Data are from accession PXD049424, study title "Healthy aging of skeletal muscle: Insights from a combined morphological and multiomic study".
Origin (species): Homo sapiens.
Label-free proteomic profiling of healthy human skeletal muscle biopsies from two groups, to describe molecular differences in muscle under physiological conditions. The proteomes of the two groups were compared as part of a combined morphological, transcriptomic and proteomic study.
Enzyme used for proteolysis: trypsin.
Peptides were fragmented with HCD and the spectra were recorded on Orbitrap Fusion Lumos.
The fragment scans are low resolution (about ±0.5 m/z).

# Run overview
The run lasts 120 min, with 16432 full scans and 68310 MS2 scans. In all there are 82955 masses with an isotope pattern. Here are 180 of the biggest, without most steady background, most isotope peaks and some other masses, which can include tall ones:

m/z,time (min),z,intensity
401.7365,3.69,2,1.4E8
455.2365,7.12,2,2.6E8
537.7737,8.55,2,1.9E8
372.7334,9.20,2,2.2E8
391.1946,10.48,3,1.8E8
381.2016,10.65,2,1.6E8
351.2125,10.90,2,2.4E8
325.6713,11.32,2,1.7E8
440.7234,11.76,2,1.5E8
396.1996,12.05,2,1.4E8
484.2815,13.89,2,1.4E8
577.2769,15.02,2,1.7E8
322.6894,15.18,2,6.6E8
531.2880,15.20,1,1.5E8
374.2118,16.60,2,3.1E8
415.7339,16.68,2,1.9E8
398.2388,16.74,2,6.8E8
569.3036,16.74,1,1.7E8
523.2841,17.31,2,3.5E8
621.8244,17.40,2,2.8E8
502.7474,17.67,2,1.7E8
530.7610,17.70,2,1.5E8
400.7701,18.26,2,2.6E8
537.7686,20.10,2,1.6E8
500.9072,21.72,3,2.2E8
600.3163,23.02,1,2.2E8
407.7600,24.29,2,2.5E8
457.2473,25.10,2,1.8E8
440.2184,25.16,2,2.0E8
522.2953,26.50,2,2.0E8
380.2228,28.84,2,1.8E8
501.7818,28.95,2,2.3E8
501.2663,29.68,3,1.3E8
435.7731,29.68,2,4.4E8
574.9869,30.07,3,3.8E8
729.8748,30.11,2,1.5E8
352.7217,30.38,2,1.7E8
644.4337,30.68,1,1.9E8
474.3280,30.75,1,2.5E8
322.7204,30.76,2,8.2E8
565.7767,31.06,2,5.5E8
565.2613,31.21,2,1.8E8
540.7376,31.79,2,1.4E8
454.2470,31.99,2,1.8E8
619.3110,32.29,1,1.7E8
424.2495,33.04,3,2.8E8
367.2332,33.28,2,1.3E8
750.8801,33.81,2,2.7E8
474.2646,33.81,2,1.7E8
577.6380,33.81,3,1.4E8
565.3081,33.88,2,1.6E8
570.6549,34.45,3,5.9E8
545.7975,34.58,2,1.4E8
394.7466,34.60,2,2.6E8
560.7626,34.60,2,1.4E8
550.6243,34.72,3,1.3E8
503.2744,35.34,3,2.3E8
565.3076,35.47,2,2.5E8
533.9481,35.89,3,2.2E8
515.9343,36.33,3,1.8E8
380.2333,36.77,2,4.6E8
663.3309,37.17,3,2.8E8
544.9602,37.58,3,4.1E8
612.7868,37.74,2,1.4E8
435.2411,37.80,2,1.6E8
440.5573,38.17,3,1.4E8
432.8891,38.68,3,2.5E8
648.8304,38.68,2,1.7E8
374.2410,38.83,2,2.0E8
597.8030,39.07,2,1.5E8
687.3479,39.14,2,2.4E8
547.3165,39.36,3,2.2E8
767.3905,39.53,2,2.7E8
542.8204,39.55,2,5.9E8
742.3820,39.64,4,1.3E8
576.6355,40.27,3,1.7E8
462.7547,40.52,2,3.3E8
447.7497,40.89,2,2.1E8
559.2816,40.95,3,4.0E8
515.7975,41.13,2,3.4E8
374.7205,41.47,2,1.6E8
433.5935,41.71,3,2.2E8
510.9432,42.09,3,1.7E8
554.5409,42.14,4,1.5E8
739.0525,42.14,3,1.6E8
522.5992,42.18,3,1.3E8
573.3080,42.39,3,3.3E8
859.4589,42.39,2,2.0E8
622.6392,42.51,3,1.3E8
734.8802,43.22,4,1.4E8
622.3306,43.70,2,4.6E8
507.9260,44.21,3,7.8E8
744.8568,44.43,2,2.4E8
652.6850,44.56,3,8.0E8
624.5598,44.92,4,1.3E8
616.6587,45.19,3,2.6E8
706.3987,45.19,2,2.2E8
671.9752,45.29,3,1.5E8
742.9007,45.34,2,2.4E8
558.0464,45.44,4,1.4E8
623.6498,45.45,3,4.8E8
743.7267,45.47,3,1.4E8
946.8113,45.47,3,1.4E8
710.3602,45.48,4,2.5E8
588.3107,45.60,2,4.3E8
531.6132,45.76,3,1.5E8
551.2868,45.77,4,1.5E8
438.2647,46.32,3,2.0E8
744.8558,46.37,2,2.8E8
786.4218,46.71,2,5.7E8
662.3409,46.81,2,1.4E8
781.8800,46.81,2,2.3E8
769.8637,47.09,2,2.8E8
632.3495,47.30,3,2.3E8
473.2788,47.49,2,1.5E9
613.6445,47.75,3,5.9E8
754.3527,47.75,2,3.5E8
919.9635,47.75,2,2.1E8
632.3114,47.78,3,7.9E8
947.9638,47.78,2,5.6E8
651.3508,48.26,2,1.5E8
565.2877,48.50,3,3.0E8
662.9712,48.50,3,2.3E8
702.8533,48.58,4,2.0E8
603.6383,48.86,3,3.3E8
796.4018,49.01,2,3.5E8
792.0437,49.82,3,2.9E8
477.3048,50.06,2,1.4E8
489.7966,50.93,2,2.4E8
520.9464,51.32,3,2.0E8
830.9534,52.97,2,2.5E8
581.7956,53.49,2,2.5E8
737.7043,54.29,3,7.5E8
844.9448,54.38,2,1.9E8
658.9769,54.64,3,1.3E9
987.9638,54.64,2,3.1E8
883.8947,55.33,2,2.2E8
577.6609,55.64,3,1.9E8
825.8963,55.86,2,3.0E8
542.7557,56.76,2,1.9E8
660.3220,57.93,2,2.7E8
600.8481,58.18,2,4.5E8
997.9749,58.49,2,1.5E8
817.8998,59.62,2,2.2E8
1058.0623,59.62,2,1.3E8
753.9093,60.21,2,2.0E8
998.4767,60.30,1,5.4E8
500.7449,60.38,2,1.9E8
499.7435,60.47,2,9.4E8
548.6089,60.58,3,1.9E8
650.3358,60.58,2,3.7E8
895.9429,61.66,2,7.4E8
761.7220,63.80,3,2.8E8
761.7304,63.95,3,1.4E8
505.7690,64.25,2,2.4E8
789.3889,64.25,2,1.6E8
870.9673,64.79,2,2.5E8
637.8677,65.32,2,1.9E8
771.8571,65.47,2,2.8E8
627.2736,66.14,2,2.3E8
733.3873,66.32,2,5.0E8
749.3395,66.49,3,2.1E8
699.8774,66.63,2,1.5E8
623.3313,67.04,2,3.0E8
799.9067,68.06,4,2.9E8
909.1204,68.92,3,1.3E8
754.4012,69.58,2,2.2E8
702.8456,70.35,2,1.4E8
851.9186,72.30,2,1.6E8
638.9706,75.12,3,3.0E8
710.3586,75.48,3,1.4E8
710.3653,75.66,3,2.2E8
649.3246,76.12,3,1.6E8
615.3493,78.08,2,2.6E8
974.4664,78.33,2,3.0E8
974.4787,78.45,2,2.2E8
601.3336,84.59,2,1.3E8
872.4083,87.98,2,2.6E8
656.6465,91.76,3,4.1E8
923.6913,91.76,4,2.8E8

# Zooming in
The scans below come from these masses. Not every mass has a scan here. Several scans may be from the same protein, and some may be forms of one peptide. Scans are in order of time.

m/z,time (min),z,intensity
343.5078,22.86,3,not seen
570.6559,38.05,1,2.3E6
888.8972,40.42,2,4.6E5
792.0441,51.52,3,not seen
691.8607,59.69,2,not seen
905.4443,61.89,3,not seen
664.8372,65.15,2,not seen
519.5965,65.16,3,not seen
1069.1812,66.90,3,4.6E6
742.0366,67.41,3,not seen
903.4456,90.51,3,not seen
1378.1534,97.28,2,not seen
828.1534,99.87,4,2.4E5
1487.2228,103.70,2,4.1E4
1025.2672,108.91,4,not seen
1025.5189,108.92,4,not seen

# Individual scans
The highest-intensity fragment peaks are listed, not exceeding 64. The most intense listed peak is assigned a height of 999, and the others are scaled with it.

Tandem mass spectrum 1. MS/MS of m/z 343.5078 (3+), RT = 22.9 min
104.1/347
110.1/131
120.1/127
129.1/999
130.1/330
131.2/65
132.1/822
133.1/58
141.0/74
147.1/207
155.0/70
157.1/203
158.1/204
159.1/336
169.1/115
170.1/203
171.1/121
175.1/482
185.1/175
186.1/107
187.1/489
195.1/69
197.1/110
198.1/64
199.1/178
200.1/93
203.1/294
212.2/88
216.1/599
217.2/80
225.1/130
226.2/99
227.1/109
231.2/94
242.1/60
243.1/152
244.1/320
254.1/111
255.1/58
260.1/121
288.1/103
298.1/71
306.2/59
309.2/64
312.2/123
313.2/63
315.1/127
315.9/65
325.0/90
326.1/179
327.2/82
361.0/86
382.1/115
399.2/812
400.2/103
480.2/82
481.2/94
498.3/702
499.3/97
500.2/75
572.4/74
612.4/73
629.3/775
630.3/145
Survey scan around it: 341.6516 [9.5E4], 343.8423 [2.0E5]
Candidate: unknown

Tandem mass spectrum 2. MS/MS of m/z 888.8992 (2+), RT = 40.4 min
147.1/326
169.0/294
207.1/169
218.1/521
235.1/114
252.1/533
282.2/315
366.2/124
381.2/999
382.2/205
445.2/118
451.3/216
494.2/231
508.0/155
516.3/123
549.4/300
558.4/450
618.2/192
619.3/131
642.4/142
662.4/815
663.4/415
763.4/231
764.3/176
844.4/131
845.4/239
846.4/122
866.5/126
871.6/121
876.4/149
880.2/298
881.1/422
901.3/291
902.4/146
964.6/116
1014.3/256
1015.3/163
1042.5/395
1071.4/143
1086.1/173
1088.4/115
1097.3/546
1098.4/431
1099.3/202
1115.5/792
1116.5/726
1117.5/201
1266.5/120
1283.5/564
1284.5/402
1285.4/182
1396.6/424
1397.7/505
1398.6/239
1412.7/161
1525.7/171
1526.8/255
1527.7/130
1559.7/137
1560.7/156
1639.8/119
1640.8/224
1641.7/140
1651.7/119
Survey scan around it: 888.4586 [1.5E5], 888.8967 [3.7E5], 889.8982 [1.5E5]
Candidate: HNNCM[+15.9949]AE[-18.0106]CLTPAIYAK
Chance of being right: 0.35
Not ruled out: anything else, probability 0.65
What each peak is:
147.1/326 <y1>
169.0/294 <?>
207.1/169 <?>
218.1/521 <y2>
235.1/114 <b2-17>
252.1/533 <b2>
282.2/315 <?>
366.2/124 <b3>
381.2/999 <y3>
382.2/205 <y3 13C>
445.2/118 <?>
451.3/216 <b8^2 or b4-18>
494.2/231 <y4>
508.0/155 <?>
516.3/123 <?>
549.4/300 <?>
558.4/450 <b10^2>
618.2/192 <?>
619.3/131 <?>
642.4/142 <b12^2>
662.4/815 <y6>
663.4/415 <y6 13C>
763.4/231 <y7>
764.3/176 <?>
844.4/131 <?>
845.4/239 <?>
846.4/122 <?>
866.5/126 <?>
871.6/121 <?>
876.4/149 <y8>
880.2/298 <?>
881.1/422 <?>
901.3/291 <b8>
902.4/146 <b8 13C>
964.6/116 <?>
1014.3/256 <b9>
1015.3/163 <b9 13C>
1042.5/395 <?>
1071.4/143 <?>
1086.1/173 <?>
1088.4/115 <?>
1097.3/546 <b10-18>
1098.4/431 <b10-18 13C>
1099.3/202 <?>
1115.5/792 <b10>
1116.5/726 <?>
1117.5/201 <?>
1266.5/120 <b12-17>
1283.5/564 <b12>
1284.5/402 <b12 13C>
1285.4/182 <?>
1396.6/424 <b13>
1397.7/505 <?>
1398.6/239 <?>
1412.7/161 <?>
1525.7/171 <y14>
1526.8/255 <?>
1527.7/130 <?>
1559.7/137 <b14>
1560.7/156 <b14 13C>
1639.8/119 <y15>
1640.8/224 <?>
1641.7/140 <?>
1651.7/119 <?>

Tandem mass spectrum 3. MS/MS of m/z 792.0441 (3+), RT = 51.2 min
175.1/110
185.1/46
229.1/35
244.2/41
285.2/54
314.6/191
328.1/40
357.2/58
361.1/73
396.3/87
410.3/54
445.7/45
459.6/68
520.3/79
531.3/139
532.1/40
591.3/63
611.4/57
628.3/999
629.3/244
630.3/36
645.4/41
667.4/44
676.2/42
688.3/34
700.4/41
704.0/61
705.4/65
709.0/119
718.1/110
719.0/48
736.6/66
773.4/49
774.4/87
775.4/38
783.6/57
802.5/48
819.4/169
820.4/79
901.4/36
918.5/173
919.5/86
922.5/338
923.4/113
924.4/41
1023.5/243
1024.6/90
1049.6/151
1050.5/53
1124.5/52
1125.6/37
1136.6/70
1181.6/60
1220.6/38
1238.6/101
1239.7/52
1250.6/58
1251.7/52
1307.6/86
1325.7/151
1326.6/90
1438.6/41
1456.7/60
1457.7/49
Candidate: KDLYANNVMSGGTTMYPGIADR
Chance of being right: 0.99
Not ruled out: -
What each peak is:
175.1/110 <y1>
185.1/46 <?>
229.1/35 <?>
244.2/41 <b2>
285.2/54 <?>
314.6/191 <y6^2>
328.1/40 <?>
357.2/58 <b3>
361.1/73 <y3>
396.3/87 <y7^2>
410.3/54 <b7^2>
445.7/45 <?>
459.6/68 <?>
520.3/79 <b4>
531.3/139 <y5>
532.1/40 <y5 13C>
591.3/63 <?>
611.4/57 <?>
628.3/999 <y6>
629.3/244 <y6 13C>
630.3/36 <?>
645.4/41 <?>
667.4/44 <b13-18^2>
676.2/42 <?>
688.3/34 <b6-17>
700.4/41 <?>
704.0/61 <?>
705.4/65 <b6>
709.0/119 <?>
718.1/110 <b14-18^2>
719.0/48 <?>
736.6/66 <?>
773.4/49 <y7-18>
774.4/87 <y7-17>
775.4/38 <y7-17 13C>
783.6/57 <?>
802.5/48 <b7-17>
819.4/169 <b7>
820.4/79 <b7 13C>
901.4/36 <b8-17>
918.5/173 <b8>
919.5/86 <b8 13C>
922.5/338 <y8>
923.4/113 <y8 13C>
924.4/41 <?>
1023.5/243 <y9>
1024.6/90 <y9 13C>
1049.6/151 <b9>
1050.5/53 <b9 13C>
1124.5/52 <y10>
1125.6/37 <y10 13C>
1136.6/70 <b10>
1181.6/60 <y11>
1220.6/38 <y12-18>
1238.6/101 <y12>
1239.7/52 <y12 13C>
1250.6/58 <b12>
1251.7/52 <b12 13C>
1307.6/86 <y13-18>
1325.7/151 <y13>
1326.6/90 <y13 13C>
1438.6/41 <?>
1456.7/60 <y14>
1457.7/49 <y14 13C>

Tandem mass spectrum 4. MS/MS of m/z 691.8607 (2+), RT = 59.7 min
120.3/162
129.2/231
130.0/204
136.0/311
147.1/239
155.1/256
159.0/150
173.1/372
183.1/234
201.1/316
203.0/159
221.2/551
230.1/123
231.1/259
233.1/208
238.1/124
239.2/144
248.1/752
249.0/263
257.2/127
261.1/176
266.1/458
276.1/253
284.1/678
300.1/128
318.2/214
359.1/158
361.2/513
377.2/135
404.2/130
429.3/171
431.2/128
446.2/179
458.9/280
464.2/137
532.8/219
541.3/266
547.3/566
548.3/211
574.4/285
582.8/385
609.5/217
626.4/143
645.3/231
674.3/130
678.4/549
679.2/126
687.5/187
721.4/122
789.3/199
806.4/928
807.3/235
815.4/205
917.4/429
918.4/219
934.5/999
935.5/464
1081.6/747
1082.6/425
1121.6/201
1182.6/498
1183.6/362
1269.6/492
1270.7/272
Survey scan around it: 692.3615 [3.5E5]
Candidate: LSTFQQMWITK
Chance of being right: 0.99
Not ruled out: -
What each peak is:
120.3/162 <?>
129.2/231 <y1-18>
130.0/204 <?>
136.0/311 <?>
147.1/239 <y1>
155.1/256 <?>
159.0/150 <immonium W>
173.1/372 <a2>
183.1/234 <b2-18>
201.1/316 <b2>
203.0/159 <?>
221.2/551 <?>
230.1/123 <y2-18>
231.1/259 <y2-17>
233.1/208 <?>
238.1/124 <?>
239.2/144 <?>
248.1/752 <y2>
249.0/263 <?>
257.2/127 <?>
261.1/176 <?>
266.1/458 <?>
276.1/253 <?>
284.1/678 <b3-18>
300.1/128 <?>
318.2/214 <?>
359.1/158 <?>
361.2/513 <y3>
377.2/135 <?>
404.2/130 <?>
429.3/171 <?>
431.2/128 <b4-18>
446.2/179 <?>
458.9/280 <y7-18^2>
464.2/137 <?>
532.8/219 <?>
541.3/266 <y8^2>
547.3/566 <y4>
548.3/211 <y4 13C>
574.4/285 <?>
582.8/385 <?>
609.5/217 <?>
626.4/143 <?>
645.3/231 <?>
674.3/130 <?>
678.4/549 <y5>
679.2/126 <y5 13C>
687.5/187 <?>
721.4/122 <?>
789.3/199 <?>
806.4/928 <y6>
807.3/235 <y6 13C>
815.4/205 <?>
917.4/429 <?>
918.4/219 <?>
934.5/999 <y7>
935.5/464 <y7 13C>
1081.6/747 <y8>
1082.6/425 <y8 13C>
1121.6/201 <?>
1182.6/498 <y9>
1183.6/362 <y9 13C>
1269.6/492 <y10>
1270.7/272 <y10 13C>

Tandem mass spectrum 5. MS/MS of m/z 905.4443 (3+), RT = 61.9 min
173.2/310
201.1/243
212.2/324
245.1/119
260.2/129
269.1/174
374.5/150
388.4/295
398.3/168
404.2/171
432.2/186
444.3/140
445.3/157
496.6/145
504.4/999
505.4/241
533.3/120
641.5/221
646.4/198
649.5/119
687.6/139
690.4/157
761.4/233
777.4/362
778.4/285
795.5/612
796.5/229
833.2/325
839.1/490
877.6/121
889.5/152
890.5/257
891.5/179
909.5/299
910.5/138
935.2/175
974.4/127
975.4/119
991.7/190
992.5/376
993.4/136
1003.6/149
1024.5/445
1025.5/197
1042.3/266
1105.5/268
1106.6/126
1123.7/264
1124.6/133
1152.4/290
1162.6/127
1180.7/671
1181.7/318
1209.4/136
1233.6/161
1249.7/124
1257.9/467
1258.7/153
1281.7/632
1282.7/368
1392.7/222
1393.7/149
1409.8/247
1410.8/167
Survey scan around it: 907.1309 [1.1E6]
Candidate: VTPNGYTLDQCIQTGVDNPGHPFIK
Chance of being right: 0.90
Not ruled out: -
What each peak is:
173.2/310 <a2>
201.1/243 <b2>
212.2/324 <?>
245.1/119 <?>
260.2/129 <y2>
269.1/174 <?>
374.5/150 <?>
388.4/295 <?>
398.3/168 <y7^2>
404.2/171 <?>
432.2/186 <?>
444.3/140 <?>
445.3/157 <?>
496.6/145 <?>
504.4/999 <y4>
505.4/241 <y4 13C>
533.3/120 <?>
641.5/221 <y5 or y12^2>
646.4/198 <?>
649.5/119 <?>
687.6/139 <?>
690.4/157 <?>
761.4/233 <?>
777.4/362 <y7-18>
778.4/285 <?>
795.5/612 <y7>
796.5/229 <?>
833.2/325 <?>
839.1/490 <y23^3>
877.6/121 <y16^2>
889.5/152 <?>
890.5/257 <?>
891.5/179 <?>
909.5/299 <y8>
910.5/138 <y8 13C>
935.2/175 <y17^2>
974.4/127 <?>
975.4/119 <?>
991.7/190 <y18^2>
992.5/376 <?>
993.4/136 <?>
1003.6/149 <?>
1024.5/445 <y9>
1025.5/197 <y9 13C>
1042.3/266 <y19^2>
1105.5/268 <?>
1106.6/126 <?>
1123.7/264 <y10>
1124.6/133 <y10 13C>
1152.4/290 <y21^2>
1162.6/127 <y11-18>
1180.7/671 <y11>
1181.7/318 <y11 13C>
1209.4/136 <y22^2>
1233.6/161 <?>
1249.7/124 <?>
1257.9/467 <y23^2>
1258.7/153 <?>
1281.7/632 <y12>
1282.7/368 <y12 13C>
1392.7/222 <y13-17>
1393.7/149 <y13-17 13C>
1409.8/247 <y13>
1410.8/167 <y13 13C>

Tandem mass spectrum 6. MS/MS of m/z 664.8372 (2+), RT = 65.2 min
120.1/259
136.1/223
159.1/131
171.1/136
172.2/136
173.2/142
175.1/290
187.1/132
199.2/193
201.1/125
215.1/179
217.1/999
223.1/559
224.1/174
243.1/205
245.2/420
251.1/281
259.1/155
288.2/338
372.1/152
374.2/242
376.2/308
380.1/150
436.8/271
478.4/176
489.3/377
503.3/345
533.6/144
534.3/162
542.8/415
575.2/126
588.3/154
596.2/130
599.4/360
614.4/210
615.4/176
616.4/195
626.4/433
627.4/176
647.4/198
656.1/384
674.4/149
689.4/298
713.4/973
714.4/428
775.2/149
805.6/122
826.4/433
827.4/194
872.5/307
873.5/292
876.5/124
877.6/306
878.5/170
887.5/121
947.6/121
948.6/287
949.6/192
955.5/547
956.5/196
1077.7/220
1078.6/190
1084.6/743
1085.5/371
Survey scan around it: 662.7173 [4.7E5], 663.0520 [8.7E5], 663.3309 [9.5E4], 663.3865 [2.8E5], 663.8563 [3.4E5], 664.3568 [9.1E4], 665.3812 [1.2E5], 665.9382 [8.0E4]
Candidate: MLEELSHLSNR
Chance of being right: 0.99
Not ruled out: -
What each peak is:
120.1/259 <?>
136.1/223 <?>
159.1/131 <?>
171.1/136 <?>
172.2/136 <?>
173.2/142 <?>
175.1/290 <y1>
187.1/132 <?>
199.2/193 <?>
201.1/125 <?>
215.1/179 <?>
217.1/999 <a2>
223.1/559 <?>
224.1/174 <?>
243.1/205 <?>
245.2/420 <b2>
251.1/281 <?>
259.1/155 <?>
288.2/338 <?>
372.1/152 <?>
374.2/242 <b3>
376.2/308 <y3>
380.1/150 <?>
436.8/271 <?>
478.4/176 <y8^2>
489.3/377 <y4>
503.3/345 <b4>
533.6/144 <?>
534.3/162 <?>
542.8/415 <y9^2>
575.2/126 <?>
588.3/154 <a5>
596.2/130 <?>
599.4/360 <y10^2>
614.4/210 <?>
615.4/176 <?>
616.4/195 <b5>
626.4/433 <y5>
627.4/176 <y5 13C>
647.4/198 <?>
656.1/384 <parent-18^2>
674.4/149 <?>
689.4/298 <?>
713.4/973 <y6>
714.4/428 <y6 13C>
775.2/149 <?>
805.6/122 <?>
826.4/433 <y7>
827.4/194 <y7 13C>
872.5/307 <?>
873.5/292 <?>
876.5/124 <?>
877.6/306 <?>
878.5/170 <?>
887.5/121 <?>
947.6/121 <?>
948.6/287 <?>
949.6/192 <?>
955.5/547 <y8>
956.5/196 <y8 13C>
1077.7/220 <?>
1078.6/190 <?>
1084.6/743 <y9>
1085.5/371 <y9 13C>

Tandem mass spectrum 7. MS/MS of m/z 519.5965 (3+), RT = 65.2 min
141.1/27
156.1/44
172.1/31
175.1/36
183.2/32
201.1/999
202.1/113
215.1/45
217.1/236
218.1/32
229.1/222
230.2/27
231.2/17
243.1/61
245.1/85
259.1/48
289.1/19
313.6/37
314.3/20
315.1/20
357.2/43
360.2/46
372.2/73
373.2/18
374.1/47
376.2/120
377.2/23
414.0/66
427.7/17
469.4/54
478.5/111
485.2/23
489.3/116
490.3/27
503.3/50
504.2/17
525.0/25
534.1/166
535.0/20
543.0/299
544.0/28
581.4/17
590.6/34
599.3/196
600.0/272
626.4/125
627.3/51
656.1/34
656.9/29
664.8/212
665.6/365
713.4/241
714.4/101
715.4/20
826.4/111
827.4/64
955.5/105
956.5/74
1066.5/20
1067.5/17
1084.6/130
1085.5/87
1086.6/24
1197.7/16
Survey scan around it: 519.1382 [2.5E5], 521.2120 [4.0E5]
Compared with scan 6, the neutral mass is about 228.11 Da heavier. The peaks in common include that scan's y5, y6, y7, y8, y8^2, y9, y9^2 and y10^2.
Candidate: DIMLEELSHLSNR
Chance of being right: 0.99
Not ruled out: -
What each peak is:
141.1/27 <?>
156.1/44 <?>
172.1/31 <?>
175.1/36 <y1>
183.2/32 <?>
201.1/999 <a2>
202.1/113 <?>
215.1/45 <?>
217.1/236 <?>
218.1/32 <?>
229.1/222 <b2>
230.2/27 <?>
231.2/17 <?>
243.1/61 <?>
245.1/85 <y4^2>
259.1/48 <?>
289.1/19 <y2>
313.6/37 <?>
314.3/20 <?>
315.1/20 <?>
357.2/43 <?>
360.2/46 <b3>
372.2/73 <?>
373.2/18 <?>
374.1/47 <?>
376.2/120 <y3>
377.2/23 <y3 13C>
414.0/66 <?>
427.7/17 <?>
469.4/54 <y8-18^2>
478.5/111 <y8^2>
485.2/23 <?>
489.3/116 <y4>
490.3/27 <y4 13C>
503.3/50 <?>
504.2/17 <?>
525.0/25 <?>
534.1/166 <?>
535.0/20 <?>
543.0/299 <y9^2>
544.0/28 <?>
581.4/17 <?>
590.6/34 <?>
599.3/196 <y10^2>
600.0/272 <?>
626.4/125 <y5>
627.3/51 <y5 13C>
656.1/34 <?>
656.9/29 <?>
664.8/212 <y11^2>
665.6/365 <?>
713.4/241 <y6>
714.4/101 <y6 13C>
715.4/20 <?>
826.4/111 <y7>
827.4/64 <y7 13C>
955.5/105 <y8>
956.5/74 <y8 13C>
1066.5/20 <?>
1067.5/17 <?>
1084.6/130 <y9>
1085.5/87 <y9 13C>
1086.6/24 <?>
1197.7/16 <y10>

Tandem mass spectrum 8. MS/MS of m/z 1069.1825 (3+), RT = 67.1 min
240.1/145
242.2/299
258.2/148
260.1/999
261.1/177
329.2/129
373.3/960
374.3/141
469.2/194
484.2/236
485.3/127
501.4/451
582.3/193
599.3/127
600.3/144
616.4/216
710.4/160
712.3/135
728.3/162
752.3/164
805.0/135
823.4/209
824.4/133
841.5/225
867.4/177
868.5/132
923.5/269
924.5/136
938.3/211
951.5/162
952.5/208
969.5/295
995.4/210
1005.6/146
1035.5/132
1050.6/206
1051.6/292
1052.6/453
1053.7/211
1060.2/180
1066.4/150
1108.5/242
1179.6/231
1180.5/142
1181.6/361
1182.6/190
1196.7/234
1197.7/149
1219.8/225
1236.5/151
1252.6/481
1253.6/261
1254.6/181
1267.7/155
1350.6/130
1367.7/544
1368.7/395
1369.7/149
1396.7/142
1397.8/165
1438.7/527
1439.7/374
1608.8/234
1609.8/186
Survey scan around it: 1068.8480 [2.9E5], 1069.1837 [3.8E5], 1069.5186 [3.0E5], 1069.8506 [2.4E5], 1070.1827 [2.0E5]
Candidate: unidentified

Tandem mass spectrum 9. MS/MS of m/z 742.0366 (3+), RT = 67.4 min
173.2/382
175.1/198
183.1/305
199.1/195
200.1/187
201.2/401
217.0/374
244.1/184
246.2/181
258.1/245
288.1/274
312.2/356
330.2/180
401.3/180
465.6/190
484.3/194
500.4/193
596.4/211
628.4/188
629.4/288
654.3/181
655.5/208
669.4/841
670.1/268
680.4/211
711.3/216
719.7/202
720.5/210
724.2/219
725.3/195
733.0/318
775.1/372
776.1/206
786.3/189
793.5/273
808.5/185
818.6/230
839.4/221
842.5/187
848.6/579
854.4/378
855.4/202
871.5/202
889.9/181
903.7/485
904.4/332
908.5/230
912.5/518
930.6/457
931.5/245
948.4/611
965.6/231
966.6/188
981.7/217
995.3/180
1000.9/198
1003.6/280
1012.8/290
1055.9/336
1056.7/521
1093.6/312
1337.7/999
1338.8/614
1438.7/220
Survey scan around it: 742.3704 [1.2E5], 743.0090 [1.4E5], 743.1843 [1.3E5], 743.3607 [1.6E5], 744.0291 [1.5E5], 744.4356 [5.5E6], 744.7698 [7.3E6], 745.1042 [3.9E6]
Candidate: ISEAQEQTPFYHLFSEAVK
Chance of being right: 0.99
Not ruled out: -
What each peak is:
173.2/382 <a2>
175.1/198 <?>
183.1/305 <b2-18>
199.1/195 <?>
200.1/187 <?>
201.2/401 <b2>
217.0/374 <?>
244.1/184 <?>
246.2/181 <y2>
258.1/245 <?>
288.1/274 <?>
312.2/356 <b3-18>
330.2/180 <b3>
401.3/180 <b4>
465.6/190 <?>
484.3/194 <?>
500.4/193 <?>
596.4/211 <?>
628.4/188 <?>
629.4/288 <?>
654.3/181 <?>
655.5/208 <?>
669.4/841 <y11^2>
670.1/268 <?>
680.4/211 <y6>
711.3/216 <?>
719.7/202 <y12^2>
720.5/210 <?>
724.2/219 <?>
725.3/195 <?>
733.0/318 <?>
775.1/372 <?>
776.1/206 <?>
786.3/189 <b7>
793.5/273 <y7>
808.5/185 <?>
818.6/230 <?>
839.4/221 <y14-18^2>
842.5/187 <?>
848.6/579 <y14^2>
854.4/378 <?>
855.4/202 <?>
871.5/202 <?>
889.9/181 <b15^2>
903.7/485 <?>
904.4/332 <?>
908.5/230 <?>
912.5/518 <y15^2>
930.6/457 <y8>
931.5/245 <y8 13C>
948.4/611 <y16^2>
965.6/231 <?>
966.6/188 <?>
981.7/217 <?>
995.3/180 <?>
1000.9/198 <?>
1003.6/280 <y17-18^2>
1012.8/290 <y17^2>
1055.9/336 <y18^2>
1056.7/521 <?>
1093.6/312 <y9>
1337.7/999 <y11>
1338.8/614 <y11 13C>
1438.7/220 <y12>

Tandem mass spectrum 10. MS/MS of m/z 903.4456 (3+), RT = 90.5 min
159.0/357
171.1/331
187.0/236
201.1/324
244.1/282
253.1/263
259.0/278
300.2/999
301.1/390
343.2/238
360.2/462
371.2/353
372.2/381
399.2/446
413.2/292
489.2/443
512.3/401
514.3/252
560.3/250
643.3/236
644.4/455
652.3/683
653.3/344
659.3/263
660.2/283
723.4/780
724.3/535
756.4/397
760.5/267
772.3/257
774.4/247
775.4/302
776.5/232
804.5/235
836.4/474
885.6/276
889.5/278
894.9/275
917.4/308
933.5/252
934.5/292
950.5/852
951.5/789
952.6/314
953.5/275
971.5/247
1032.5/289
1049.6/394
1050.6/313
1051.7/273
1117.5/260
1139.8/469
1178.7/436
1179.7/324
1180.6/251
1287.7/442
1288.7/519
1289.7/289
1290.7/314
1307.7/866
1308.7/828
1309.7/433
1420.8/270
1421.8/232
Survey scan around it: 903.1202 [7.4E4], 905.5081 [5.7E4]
Candidate: VAEVLFDAADAN[Deamidated]AIEEVNLAYENVK
Chance of being right: 0.35
Not ruled out: VAEVLFDAADANAIEEVN[Deamidated]LAYENVK, probability 0.35; VAEVLFDAADANAIEEVNLAYENVK at M+1, probability 0.05; anything else, probability 0.25
What each peak is under the best match:
159.0/357 <?>
171.1/331 <b2>
187.0/236 <?>
201.1/324 <?>
244.1/282 <?>
253.1/263 <?>
259.0/278 <?>
300.2/999 <b3>
301.1/390 <?>
343.2/238 <y3-17>
360.2/462 <y3>
371.2/353 <?>
372.2/381 <?>
399.2/446 <b4>
413.2/292 <?>
489.2/443 <y4>
512.3/401 <b5>
514.3/252 <?>
560.3/250 <?>
643.3/236 <?>
644.4/455 <?>
652.3/683 <y5>
653.3/344 <y5 13C>
659.3/263 <b6>
660.2/283 <?>
723.4/780 <y6>
724.3/535 <?>
756.4/397 <?>
760.5/267 <?>
772.3/257 <?>
774.4/247 <b7>
775.4/302 <?>
776.5/232 <?>
804.5/235 <?>
836.4/474 <y7>
885.6/276 <?>
889.5/278 <?>
894.9/275 <?>
917.4/308 <?>
933.5/252 <y8-17>
934.5/292 <?>
950.5/852 <y8>
951.5/789 <?>
952.6/314 <?>
953.5/275 <?>
971.5/247 <?>
1032.5/289 <y9-17>
1049.6/394 <y9>
1050.6/313 <y9 13C>
1051.7/273 <?>
1117.5/260 <?>
1139.8/469 <?>
1178.7/436 <y10>
1179.7/324 <y10 13C>
1180.6/251 <?>
1287.7/442 <?>
1288.7/519 <b13>
1289.7/289 <b13 13C>
1290.7/314 <?>
1307.7/866 <y11>
1308.7/828 <y11 13C>
1309.7/433 <?>
1420.8/270 <y12>
1421.8/232 <y12 13C>

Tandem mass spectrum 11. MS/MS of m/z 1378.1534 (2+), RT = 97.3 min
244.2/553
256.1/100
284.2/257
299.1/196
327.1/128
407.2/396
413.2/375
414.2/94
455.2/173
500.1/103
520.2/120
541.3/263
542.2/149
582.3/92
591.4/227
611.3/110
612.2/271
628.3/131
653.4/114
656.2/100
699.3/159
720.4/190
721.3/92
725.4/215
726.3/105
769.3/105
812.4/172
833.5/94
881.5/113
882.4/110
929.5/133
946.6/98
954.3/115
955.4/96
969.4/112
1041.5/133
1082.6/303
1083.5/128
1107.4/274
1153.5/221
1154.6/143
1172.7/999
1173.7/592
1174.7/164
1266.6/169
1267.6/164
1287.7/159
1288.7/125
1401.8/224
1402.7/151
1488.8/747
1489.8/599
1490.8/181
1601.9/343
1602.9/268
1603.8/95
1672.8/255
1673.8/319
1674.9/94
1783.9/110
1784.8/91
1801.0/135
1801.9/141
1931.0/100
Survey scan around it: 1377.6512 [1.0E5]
Candidate: YYQSPWEQAISN[Deamidated]DPELLEALYPK
Chance of being right: 0.75
Not ruled out: YYQSPWEQ[Deamidated]AISNDPELLEALYPK, probability 0.10; anything else, probability 0.15
What each peak is under the best match:
244.2/553 <y2>
256.1/100 <?>
284.2/257 <?>
299.1/196 <a2>
327.1/128 <b2>
407.2/396 <y3>
413.2/375 <?>
414.2/94 <?>
455.2/173 <b3>
500.1/103 <?>
520.2/120 <y4>
541.3/263 <?>
542.2/149 <b4>
582.3/92 <?>
591.4/227 <y5>
611.3/110 <a5>
612.2/271 <?>
628.3/131 <?>
653.4/114 <?>
656.2/100 <?>
699.3/159 <?>
720.4/190 <y6>
721.3/92 <y6 13C>
725.4/215 <?>
726.3/105 <?>
769.3/105 <?>
812.4/172 <?>
833.5/94 <y7>
881.5/113 <?>
882.4/110 <?>
929.5/133 <y8-17>
946.6/98 <y8>
954.3/115 <b7>
955.4/96 <?>
969.4/112 <?>
1041.5/133 <?>
1082.6/303 <b8>
1083.5/128 <b8 13C>
1107.4/274 <?>
1153.5/221 <b9>
1154.6/143 <b9 13C>
1172.7/999 <y10>
1173.7/592 <y10 13C>
1174.7/164 <?>
1266.6/169 <b10>
1267.6/164 <b10 13C>
1287.7/159 <y11>
1288.7/125 <y11 13C>
1401.8/224 <?>
1402.7/151 <y12>
1488.8/747 <?>
1489.8/599 <y13>
1490.8/181 <y13 13C>
1601.9/343 <?>
1602.9/268 <y14>
1603.8/95 <y14 13C>
1672.8/255 <?>
1673.8/319 <y15>
1674.9/94 <y15 13C>
1783.9/110 <y16-18>
1784.8/91 <y16-18 13C>
1801.0/135 <?>
1801.9/141 <y16>
1931.0/100 <y17>

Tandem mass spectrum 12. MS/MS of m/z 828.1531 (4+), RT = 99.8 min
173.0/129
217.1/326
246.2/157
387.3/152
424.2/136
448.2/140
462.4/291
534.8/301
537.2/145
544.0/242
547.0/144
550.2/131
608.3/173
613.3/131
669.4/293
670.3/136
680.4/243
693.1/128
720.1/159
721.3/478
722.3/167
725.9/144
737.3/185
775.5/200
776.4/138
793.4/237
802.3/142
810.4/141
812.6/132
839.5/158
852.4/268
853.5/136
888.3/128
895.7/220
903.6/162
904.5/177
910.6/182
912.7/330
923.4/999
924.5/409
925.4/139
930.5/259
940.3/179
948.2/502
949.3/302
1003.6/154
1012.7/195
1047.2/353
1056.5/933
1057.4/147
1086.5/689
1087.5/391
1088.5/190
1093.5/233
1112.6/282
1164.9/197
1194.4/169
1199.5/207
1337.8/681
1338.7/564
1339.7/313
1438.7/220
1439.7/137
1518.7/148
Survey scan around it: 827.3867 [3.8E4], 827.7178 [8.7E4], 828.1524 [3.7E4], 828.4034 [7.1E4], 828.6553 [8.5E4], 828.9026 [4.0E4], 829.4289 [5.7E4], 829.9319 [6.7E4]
Against scan 9, the neutral mass is about 1085.50 Da heavier. Shared peaks include that scan's y8, y9, y11, y12, y12^2, y15^2, y16^2 and y17^2.
Candidate: DNHGIALMAYISEAQEQTPFYHLFSEAVK
Chance of being right: 0.99
Not ruled out: -
What each peak is:
173.0/129 <?>
217.1/326 <?>
246.2/157 <y2>
387.3/152 <?>
424.2/136 <b4>
448.2/140 <?>
462.4/291 <b9^2>
534.8/301 <?>
537.2/145 <b5>
544.0/242 <b10^2>
547.0/144 <?>
550.2/131 <?>
608.3/173 <b6>
613.3/131 <?>
669.4/293 <y11^2 or y17-18^3>
670.3/136 <?>
680.4/243 <y6>
693.1/128 <?>
720.1/159 <y12^2>
721.3/478 <b7>
722.3/167 <b7 13C>
725.9/144 <?>
737.3/185 <?>
775.5/200 <?>
776.4/138 <?>
793.4/237 <y7>
802.3/142 <?>
810.4/141 <?>
812.6/132 <?>
839.5/158 <?>
852.4/268 <b8>
853.5/136 <b8 13C>
888.3/128 <?>
895.7/220 <?>
903.6/162 <y15-18^2>
904.5/177 <?>
910.6/182 <?>
912.7/330 <y15^2>
923.4/999 <b9>
924.5/409 <b9 13C>
925.4/139 <?>
930.5/259 <y8>
940.3/179 <?>
948.2/502 <y16^2>
949.3/302 <?>
1003.6/154 <y17-18^2>
1012.7/195 <y17^2>
1047.2/353 <y18-18^2>
1056.5/933 <y18^2>
1057.4/147 <?>
1086.5/689 <b10>
1087.5/391 <b10 13C>
1088.5/190 <?>
1093.5/233 <y9>
1112.6/282 <y19^2>
1164.9/197 <?>
1194.4/169 <y20^2>
1199.5/207 <b11>
1337.8/681 <y11>
1338.7/564 <y11 13C>
1339.7/313 <?>
1438.7/220 <y12>
1439.7/137 <y12 13C>
1518.7/148 <?>

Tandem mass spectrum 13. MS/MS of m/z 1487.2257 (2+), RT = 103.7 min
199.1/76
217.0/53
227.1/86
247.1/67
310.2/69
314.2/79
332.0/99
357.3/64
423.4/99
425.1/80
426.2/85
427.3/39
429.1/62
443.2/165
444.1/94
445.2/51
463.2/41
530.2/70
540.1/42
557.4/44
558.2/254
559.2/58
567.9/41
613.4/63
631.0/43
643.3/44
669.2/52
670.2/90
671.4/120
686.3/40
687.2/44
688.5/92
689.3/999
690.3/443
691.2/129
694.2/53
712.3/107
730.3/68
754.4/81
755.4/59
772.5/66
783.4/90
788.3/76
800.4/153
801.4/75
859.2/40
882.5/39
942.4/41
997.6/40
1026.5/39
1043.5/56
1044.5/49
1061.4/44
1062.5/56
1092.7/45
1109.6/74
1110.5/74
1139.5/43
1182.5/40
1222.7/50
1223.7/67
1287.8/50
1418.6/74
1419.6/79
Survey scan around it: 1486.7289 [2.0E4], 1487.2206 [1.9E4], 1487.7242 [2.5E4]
Candidate: GWISENIPIVITTEPTDDTTVPESEDL at M+2
Chance of being right: 0.90
Not ruled out: -
What each peak is:
199.1/76 <?>
217.0/53 <?>
227.1/86 <b2-17>
247.1/67 <y2>
310.2/69 <?>
314.2/79 <?>
332.0/99 <?>
357.3/64 <b3>
423.4/99 <?>
425.1/80 <?>
426.2/85 <b4-18>
427.3/39 <?>
429.1/62 <?>
443.2/165 <?>
444.1/94 <?>
445.2/51 <?>
463.2/41 <y4>
530.2/70 <?>
540.1/42 <?>
557.4/44 <?>
558.2/254 <?>
559.2/58 <?>
567.9/41 <?>
613.4/63 <?>
631.0/43 <?>
643.3/44 <?>
669.2/52 <b6-18>
670.2/90 <b6-17>
671.4/120 <y6-18>
686.3/40 <?>
687.2/44 <b6>
688.5/92 <?>
689.3/999 <y6>
690.3/443 <y6 13C>
691.2/129 <?>
694.2/53 <?>
712.3/107 <?>
730.3/68 <?>
754.4/81 <?>
755.4/59 <?>
772.5/66 <a7>
783.4/90 <b7-17>
788.3/76 <y7>
800.4/153 <b7>
801.4/75 <b7 13C>
859.2/40 <?>
882.5/39 <?>
942.4/41 <?>
997.6/40 <?>
1026.5/39 <?>
1043.5/56 <?>
1044.5/49 <?>
1061.4/44 <?>
1062.5/56 <?>
1092.7/45 <b10-17>
1109.6/74 <b10>
1110.5/74 <?>
1139.5/43 <?>
1182.5/40 <?>
1222.7/50 <b11>
1223.7/67 <?>
1287.8/50 <?>
1418.6/74 <y13>
1419.6/79 <y13 13C>

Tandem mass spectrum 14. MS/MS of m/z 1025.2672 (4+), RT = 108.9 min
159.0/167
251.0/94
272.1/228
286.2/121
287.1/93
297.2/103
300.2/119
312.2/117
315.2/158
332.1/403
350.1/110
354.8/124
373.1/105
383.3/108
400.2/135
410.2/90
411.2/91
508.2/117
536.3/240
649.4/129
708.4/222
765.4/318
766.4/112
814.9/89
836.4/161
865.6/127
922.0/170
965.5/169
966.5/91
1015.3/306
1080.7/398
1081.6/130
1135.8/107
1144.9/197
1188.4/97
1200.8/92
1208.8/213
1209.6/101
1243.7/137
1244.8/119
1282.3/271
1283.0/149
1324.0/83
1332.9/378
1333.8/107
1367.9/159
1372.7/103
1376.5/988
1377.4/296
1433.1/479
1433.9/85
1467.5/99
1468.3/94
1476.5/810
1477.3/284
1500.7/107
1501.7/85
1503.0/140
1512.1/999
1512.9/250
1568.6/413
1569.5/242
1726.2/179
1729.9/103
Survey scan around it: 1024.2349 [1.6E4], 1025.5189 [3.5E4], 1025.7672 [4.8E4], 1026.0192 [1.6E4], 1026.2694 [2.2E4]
Candidate: YSVWIGGSILASLSTFQQMWITKQEYDEAGPSIVHR
Chance of being right: 0.99
Not ruled out: -
What each peak is:
159.0/167 <immonium W>
251.0/94 <b2>
272.1/228 <?>
286.2/121 <?>
287.1/93 <?>
297.2/103 <?>
300.2/119 <?>
312.2/117 <y2>
315.2/158 <?>
332.1/403 <b3-18>
350.1/110 <b3>
354.8/124 <y6^2>
373.1/105 <?>
383.3/108 <y7^2>
400.2/135 <?>
410.2/90 <?>
411.2/91 <y3>
508.2/117 <?>
536.3/240 <b4>
649.4/129 <b5>
708.4/222 <y6>
765.4/318 <y7>
766.4/112 <y7 13C>
814.9/89 <y14^2>
836.4/161 <y8>
865.6/127 <y15^2>
922.0/170 <y16^2>
965.5/169 <y9>
966.5/91 <y9 13C>
1015.3/306 <y17^2>
1080.7/398 <y18^2>
1081.6/130 <?>
1135.8/107 <?>
1144.9/197 <y19^2 or y31-18^3>
1188.4/97 <y32^3>
1200.8/92 <?>
1208.8/213 <y20^2>
1209.6/101 <?>
1243.7/137 <y11>
1244.8/119 <y11 13C>
1282.3/271 <y21^2>
1283.0/149 <?>
1324.0/83 <?>
1332.9/378 <y22^2>
1333.8/107 <?>
1367.9/159 <?>
1372.7/103 <y12>
1376.5/988 <y23^2>
1377.4/296 <?>
1433.1/479 <y24^2>
1433.9/85 <?>
1467.5/99 <?>
1468.3/94 <?>
1476.5/810 <y25^2>
1477.3/284 <?>
1500.7/107 <y13>
1501.7/85 <y13 13C>
1503.0/140 <?>
1512.1/999 <y26^2>
1512.9/250 <?>
1568.6/413 <y27^2>
1569.5/242 <?>
1726.2/179 <?>
1729.9/103 <y15>

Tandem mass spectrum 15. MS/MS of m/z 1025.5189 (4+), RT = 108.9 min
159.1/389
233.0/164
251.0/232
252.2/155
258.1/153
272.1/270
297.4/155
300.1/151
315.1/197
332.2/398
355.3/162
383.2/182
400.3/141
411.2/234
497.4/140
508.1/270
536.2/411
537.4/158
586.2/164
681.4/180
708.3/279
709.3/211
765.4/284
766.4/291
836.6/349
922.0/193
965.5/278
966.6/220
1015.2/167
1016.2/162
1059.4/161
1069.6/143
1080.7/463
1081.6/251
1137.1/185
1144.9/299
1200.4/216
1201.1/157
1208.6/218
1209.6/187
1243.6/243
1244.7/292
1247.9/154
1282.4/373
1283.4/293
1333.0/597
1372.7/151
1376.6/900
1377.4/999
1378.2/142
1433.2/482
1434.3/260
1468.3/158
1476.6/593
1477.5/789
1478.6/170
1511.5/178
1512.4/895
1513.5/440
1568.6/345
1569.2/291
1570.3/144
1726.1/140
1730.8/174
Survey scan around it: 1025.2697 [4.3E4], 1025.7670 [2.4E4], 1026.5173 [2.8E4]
Candidate: YSVWIGGSILASLSTFQQMWITKQEYDEAGPSIVHR at M+1
Chance of being right: 0.55
Not ruled out: YSVWIGGSILASLSTFQQ[Deamidated]MWITKQEYDEAGPSIVHR, probability 0.15; YSVWIGGSILASLSTFQQMWITKQ[Deamidated]EYDEAGPSIVHR, probability 0.10; YSVWIGGSILASLSTFQ[Deamidated]QMWITKQEYDEAGPSIVHR, probability 0.10; anything else, probability 0.10
What each peak is under the best match:
159.1/389 <immonium W>
233.0/164 <b2-18>
251.0/232 <b2>
252.2/155 <?>
258.1/153 <?>
272.1/270 <?>
297.4/155 <?>
300.1/151 <?>
315.1/197 <?>
332.2/398 <b3-18>
355.3/162 <?>
383.2/182 <y7^2>
400.3/141 <?>
411.2/234 <y3>
497.4/140 <?>
508.1/270 <?>
536.2/411 <b4>
537.4/158 <?>
586.2/164 <?>
681.4/180 <?>
708.3/279 <y6>
709.3/211 <?>
765.4/284 <y7>
766.4/291 <?>
836.6/349 <y8>
922.0/193 <y16^2>
965.5/278 <y9>
966.6/220 <?>
1015.2/167 <y17^2>
1016.2/162 <?>
1059.4/161 <?>
1069.6/143 <?>
1080.7/463 <y18^2 or y10>
1081.6/251 <?>
1137.1/185 <?>
1144.9/299 <y19^2 or y31-18^3>
1200.4/216 <?>
1201.1/157 <?>
1208.6/218 <y20^2>
1209.6/187 <?>
1243.6/243 <y11>
1244.7/292 <?>
1247.9/154 <?>
1282.4/373 <y21^2>
1283.4/293 <?>
1333.0/597 <y22^2>
1372.7/151 <y12>
1376.6/900 <y23^2>
1377.4/999 <?>
1378.2/142 <?>
1433.2/482 <?>
1434.3/260 <?>
1468.3/158 <?>
1476.6/593 <y25^2>
1477.5/789 <?>
1478.6/170 <?>
1511.5/178 <?>
1512.4/895 <?>
1513.5/440 <?>
1568.6/345 <y27^2>
1569.2/291 <?>
1570.3/144 <?>
1726.1/140 <?>
1730.8/174 <?>

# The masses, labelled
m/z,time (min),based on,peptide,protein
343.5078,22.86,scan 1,unknown,-
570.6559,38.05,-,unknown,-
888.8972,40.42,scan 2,HNNCM[+15.9949]AE[-18.0106]CLTPAIYAK (only a guess),"CKMT2, if the peptide is right"
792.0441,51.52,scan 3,KDLYANNVMSGGTTMYPGIADR,ACTA1
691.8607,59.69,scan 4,LSTFQQMWITK,ACTA1
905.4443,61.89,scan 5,VTPNGYTLDQCIQTGVDNPGHPFIK,CKMT2
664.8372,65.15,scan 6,MLEELSHLSNR,MYOZ2
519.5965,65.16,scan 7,DIMLEELSHLSNR,MYOZ2
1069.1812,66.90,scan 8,unknown,-
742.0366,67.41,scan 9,ISEAQEQTPFYHLFSEAVK,ART3
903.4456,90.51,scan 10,VAEVLFDAADAN[Deamidated]AIEEVNLAYENVK (only a guess),"DYNC1H1, if the peptide is right"
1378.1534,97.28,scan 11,YYQSPWEQAISN[Deamidated]DPELLEALYPK (uncertain),"MYOZ2, if the peptide is right"
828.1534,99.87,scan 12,DNHGIALMAYISEAQEQTPFYHLFSEAVK,ART3
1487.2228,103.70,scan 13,GWISENIPIVITTEPTDDTTVPESEDL at M+2,MYOZ2
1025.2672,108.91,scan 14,YSVWIGGSILASLSTFQQMWITKQEYDEAGPSIVHR,ACTA1
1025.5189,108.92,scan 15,YSVWIGGSILASLSTFQQMWITKQEYDEAGPSIVHR at M+1 (modification uncertain),ACTA1

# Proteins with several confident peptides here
- Scans 3, 4, 14 and 15: 3 peptides of Actin, alpha skeletal muscle (ACTA1, P68133). These scans cover residues 293-314 and 339-374 of its 377 residues.
- Scans 6, 7 and 13: 3 peptides of Myozenin-2 (MYOZ2, Q9NPC6). These scans cover residues 41-53 and 238-264 of its 264 residues. Scan 11 may belong here too.
- Scans 9 and 12: 2 peptides of Ecto-ADP-ribosyltransferase 3 (ART3, Q13508). These scans cover residues 92-120 of its 389 residues.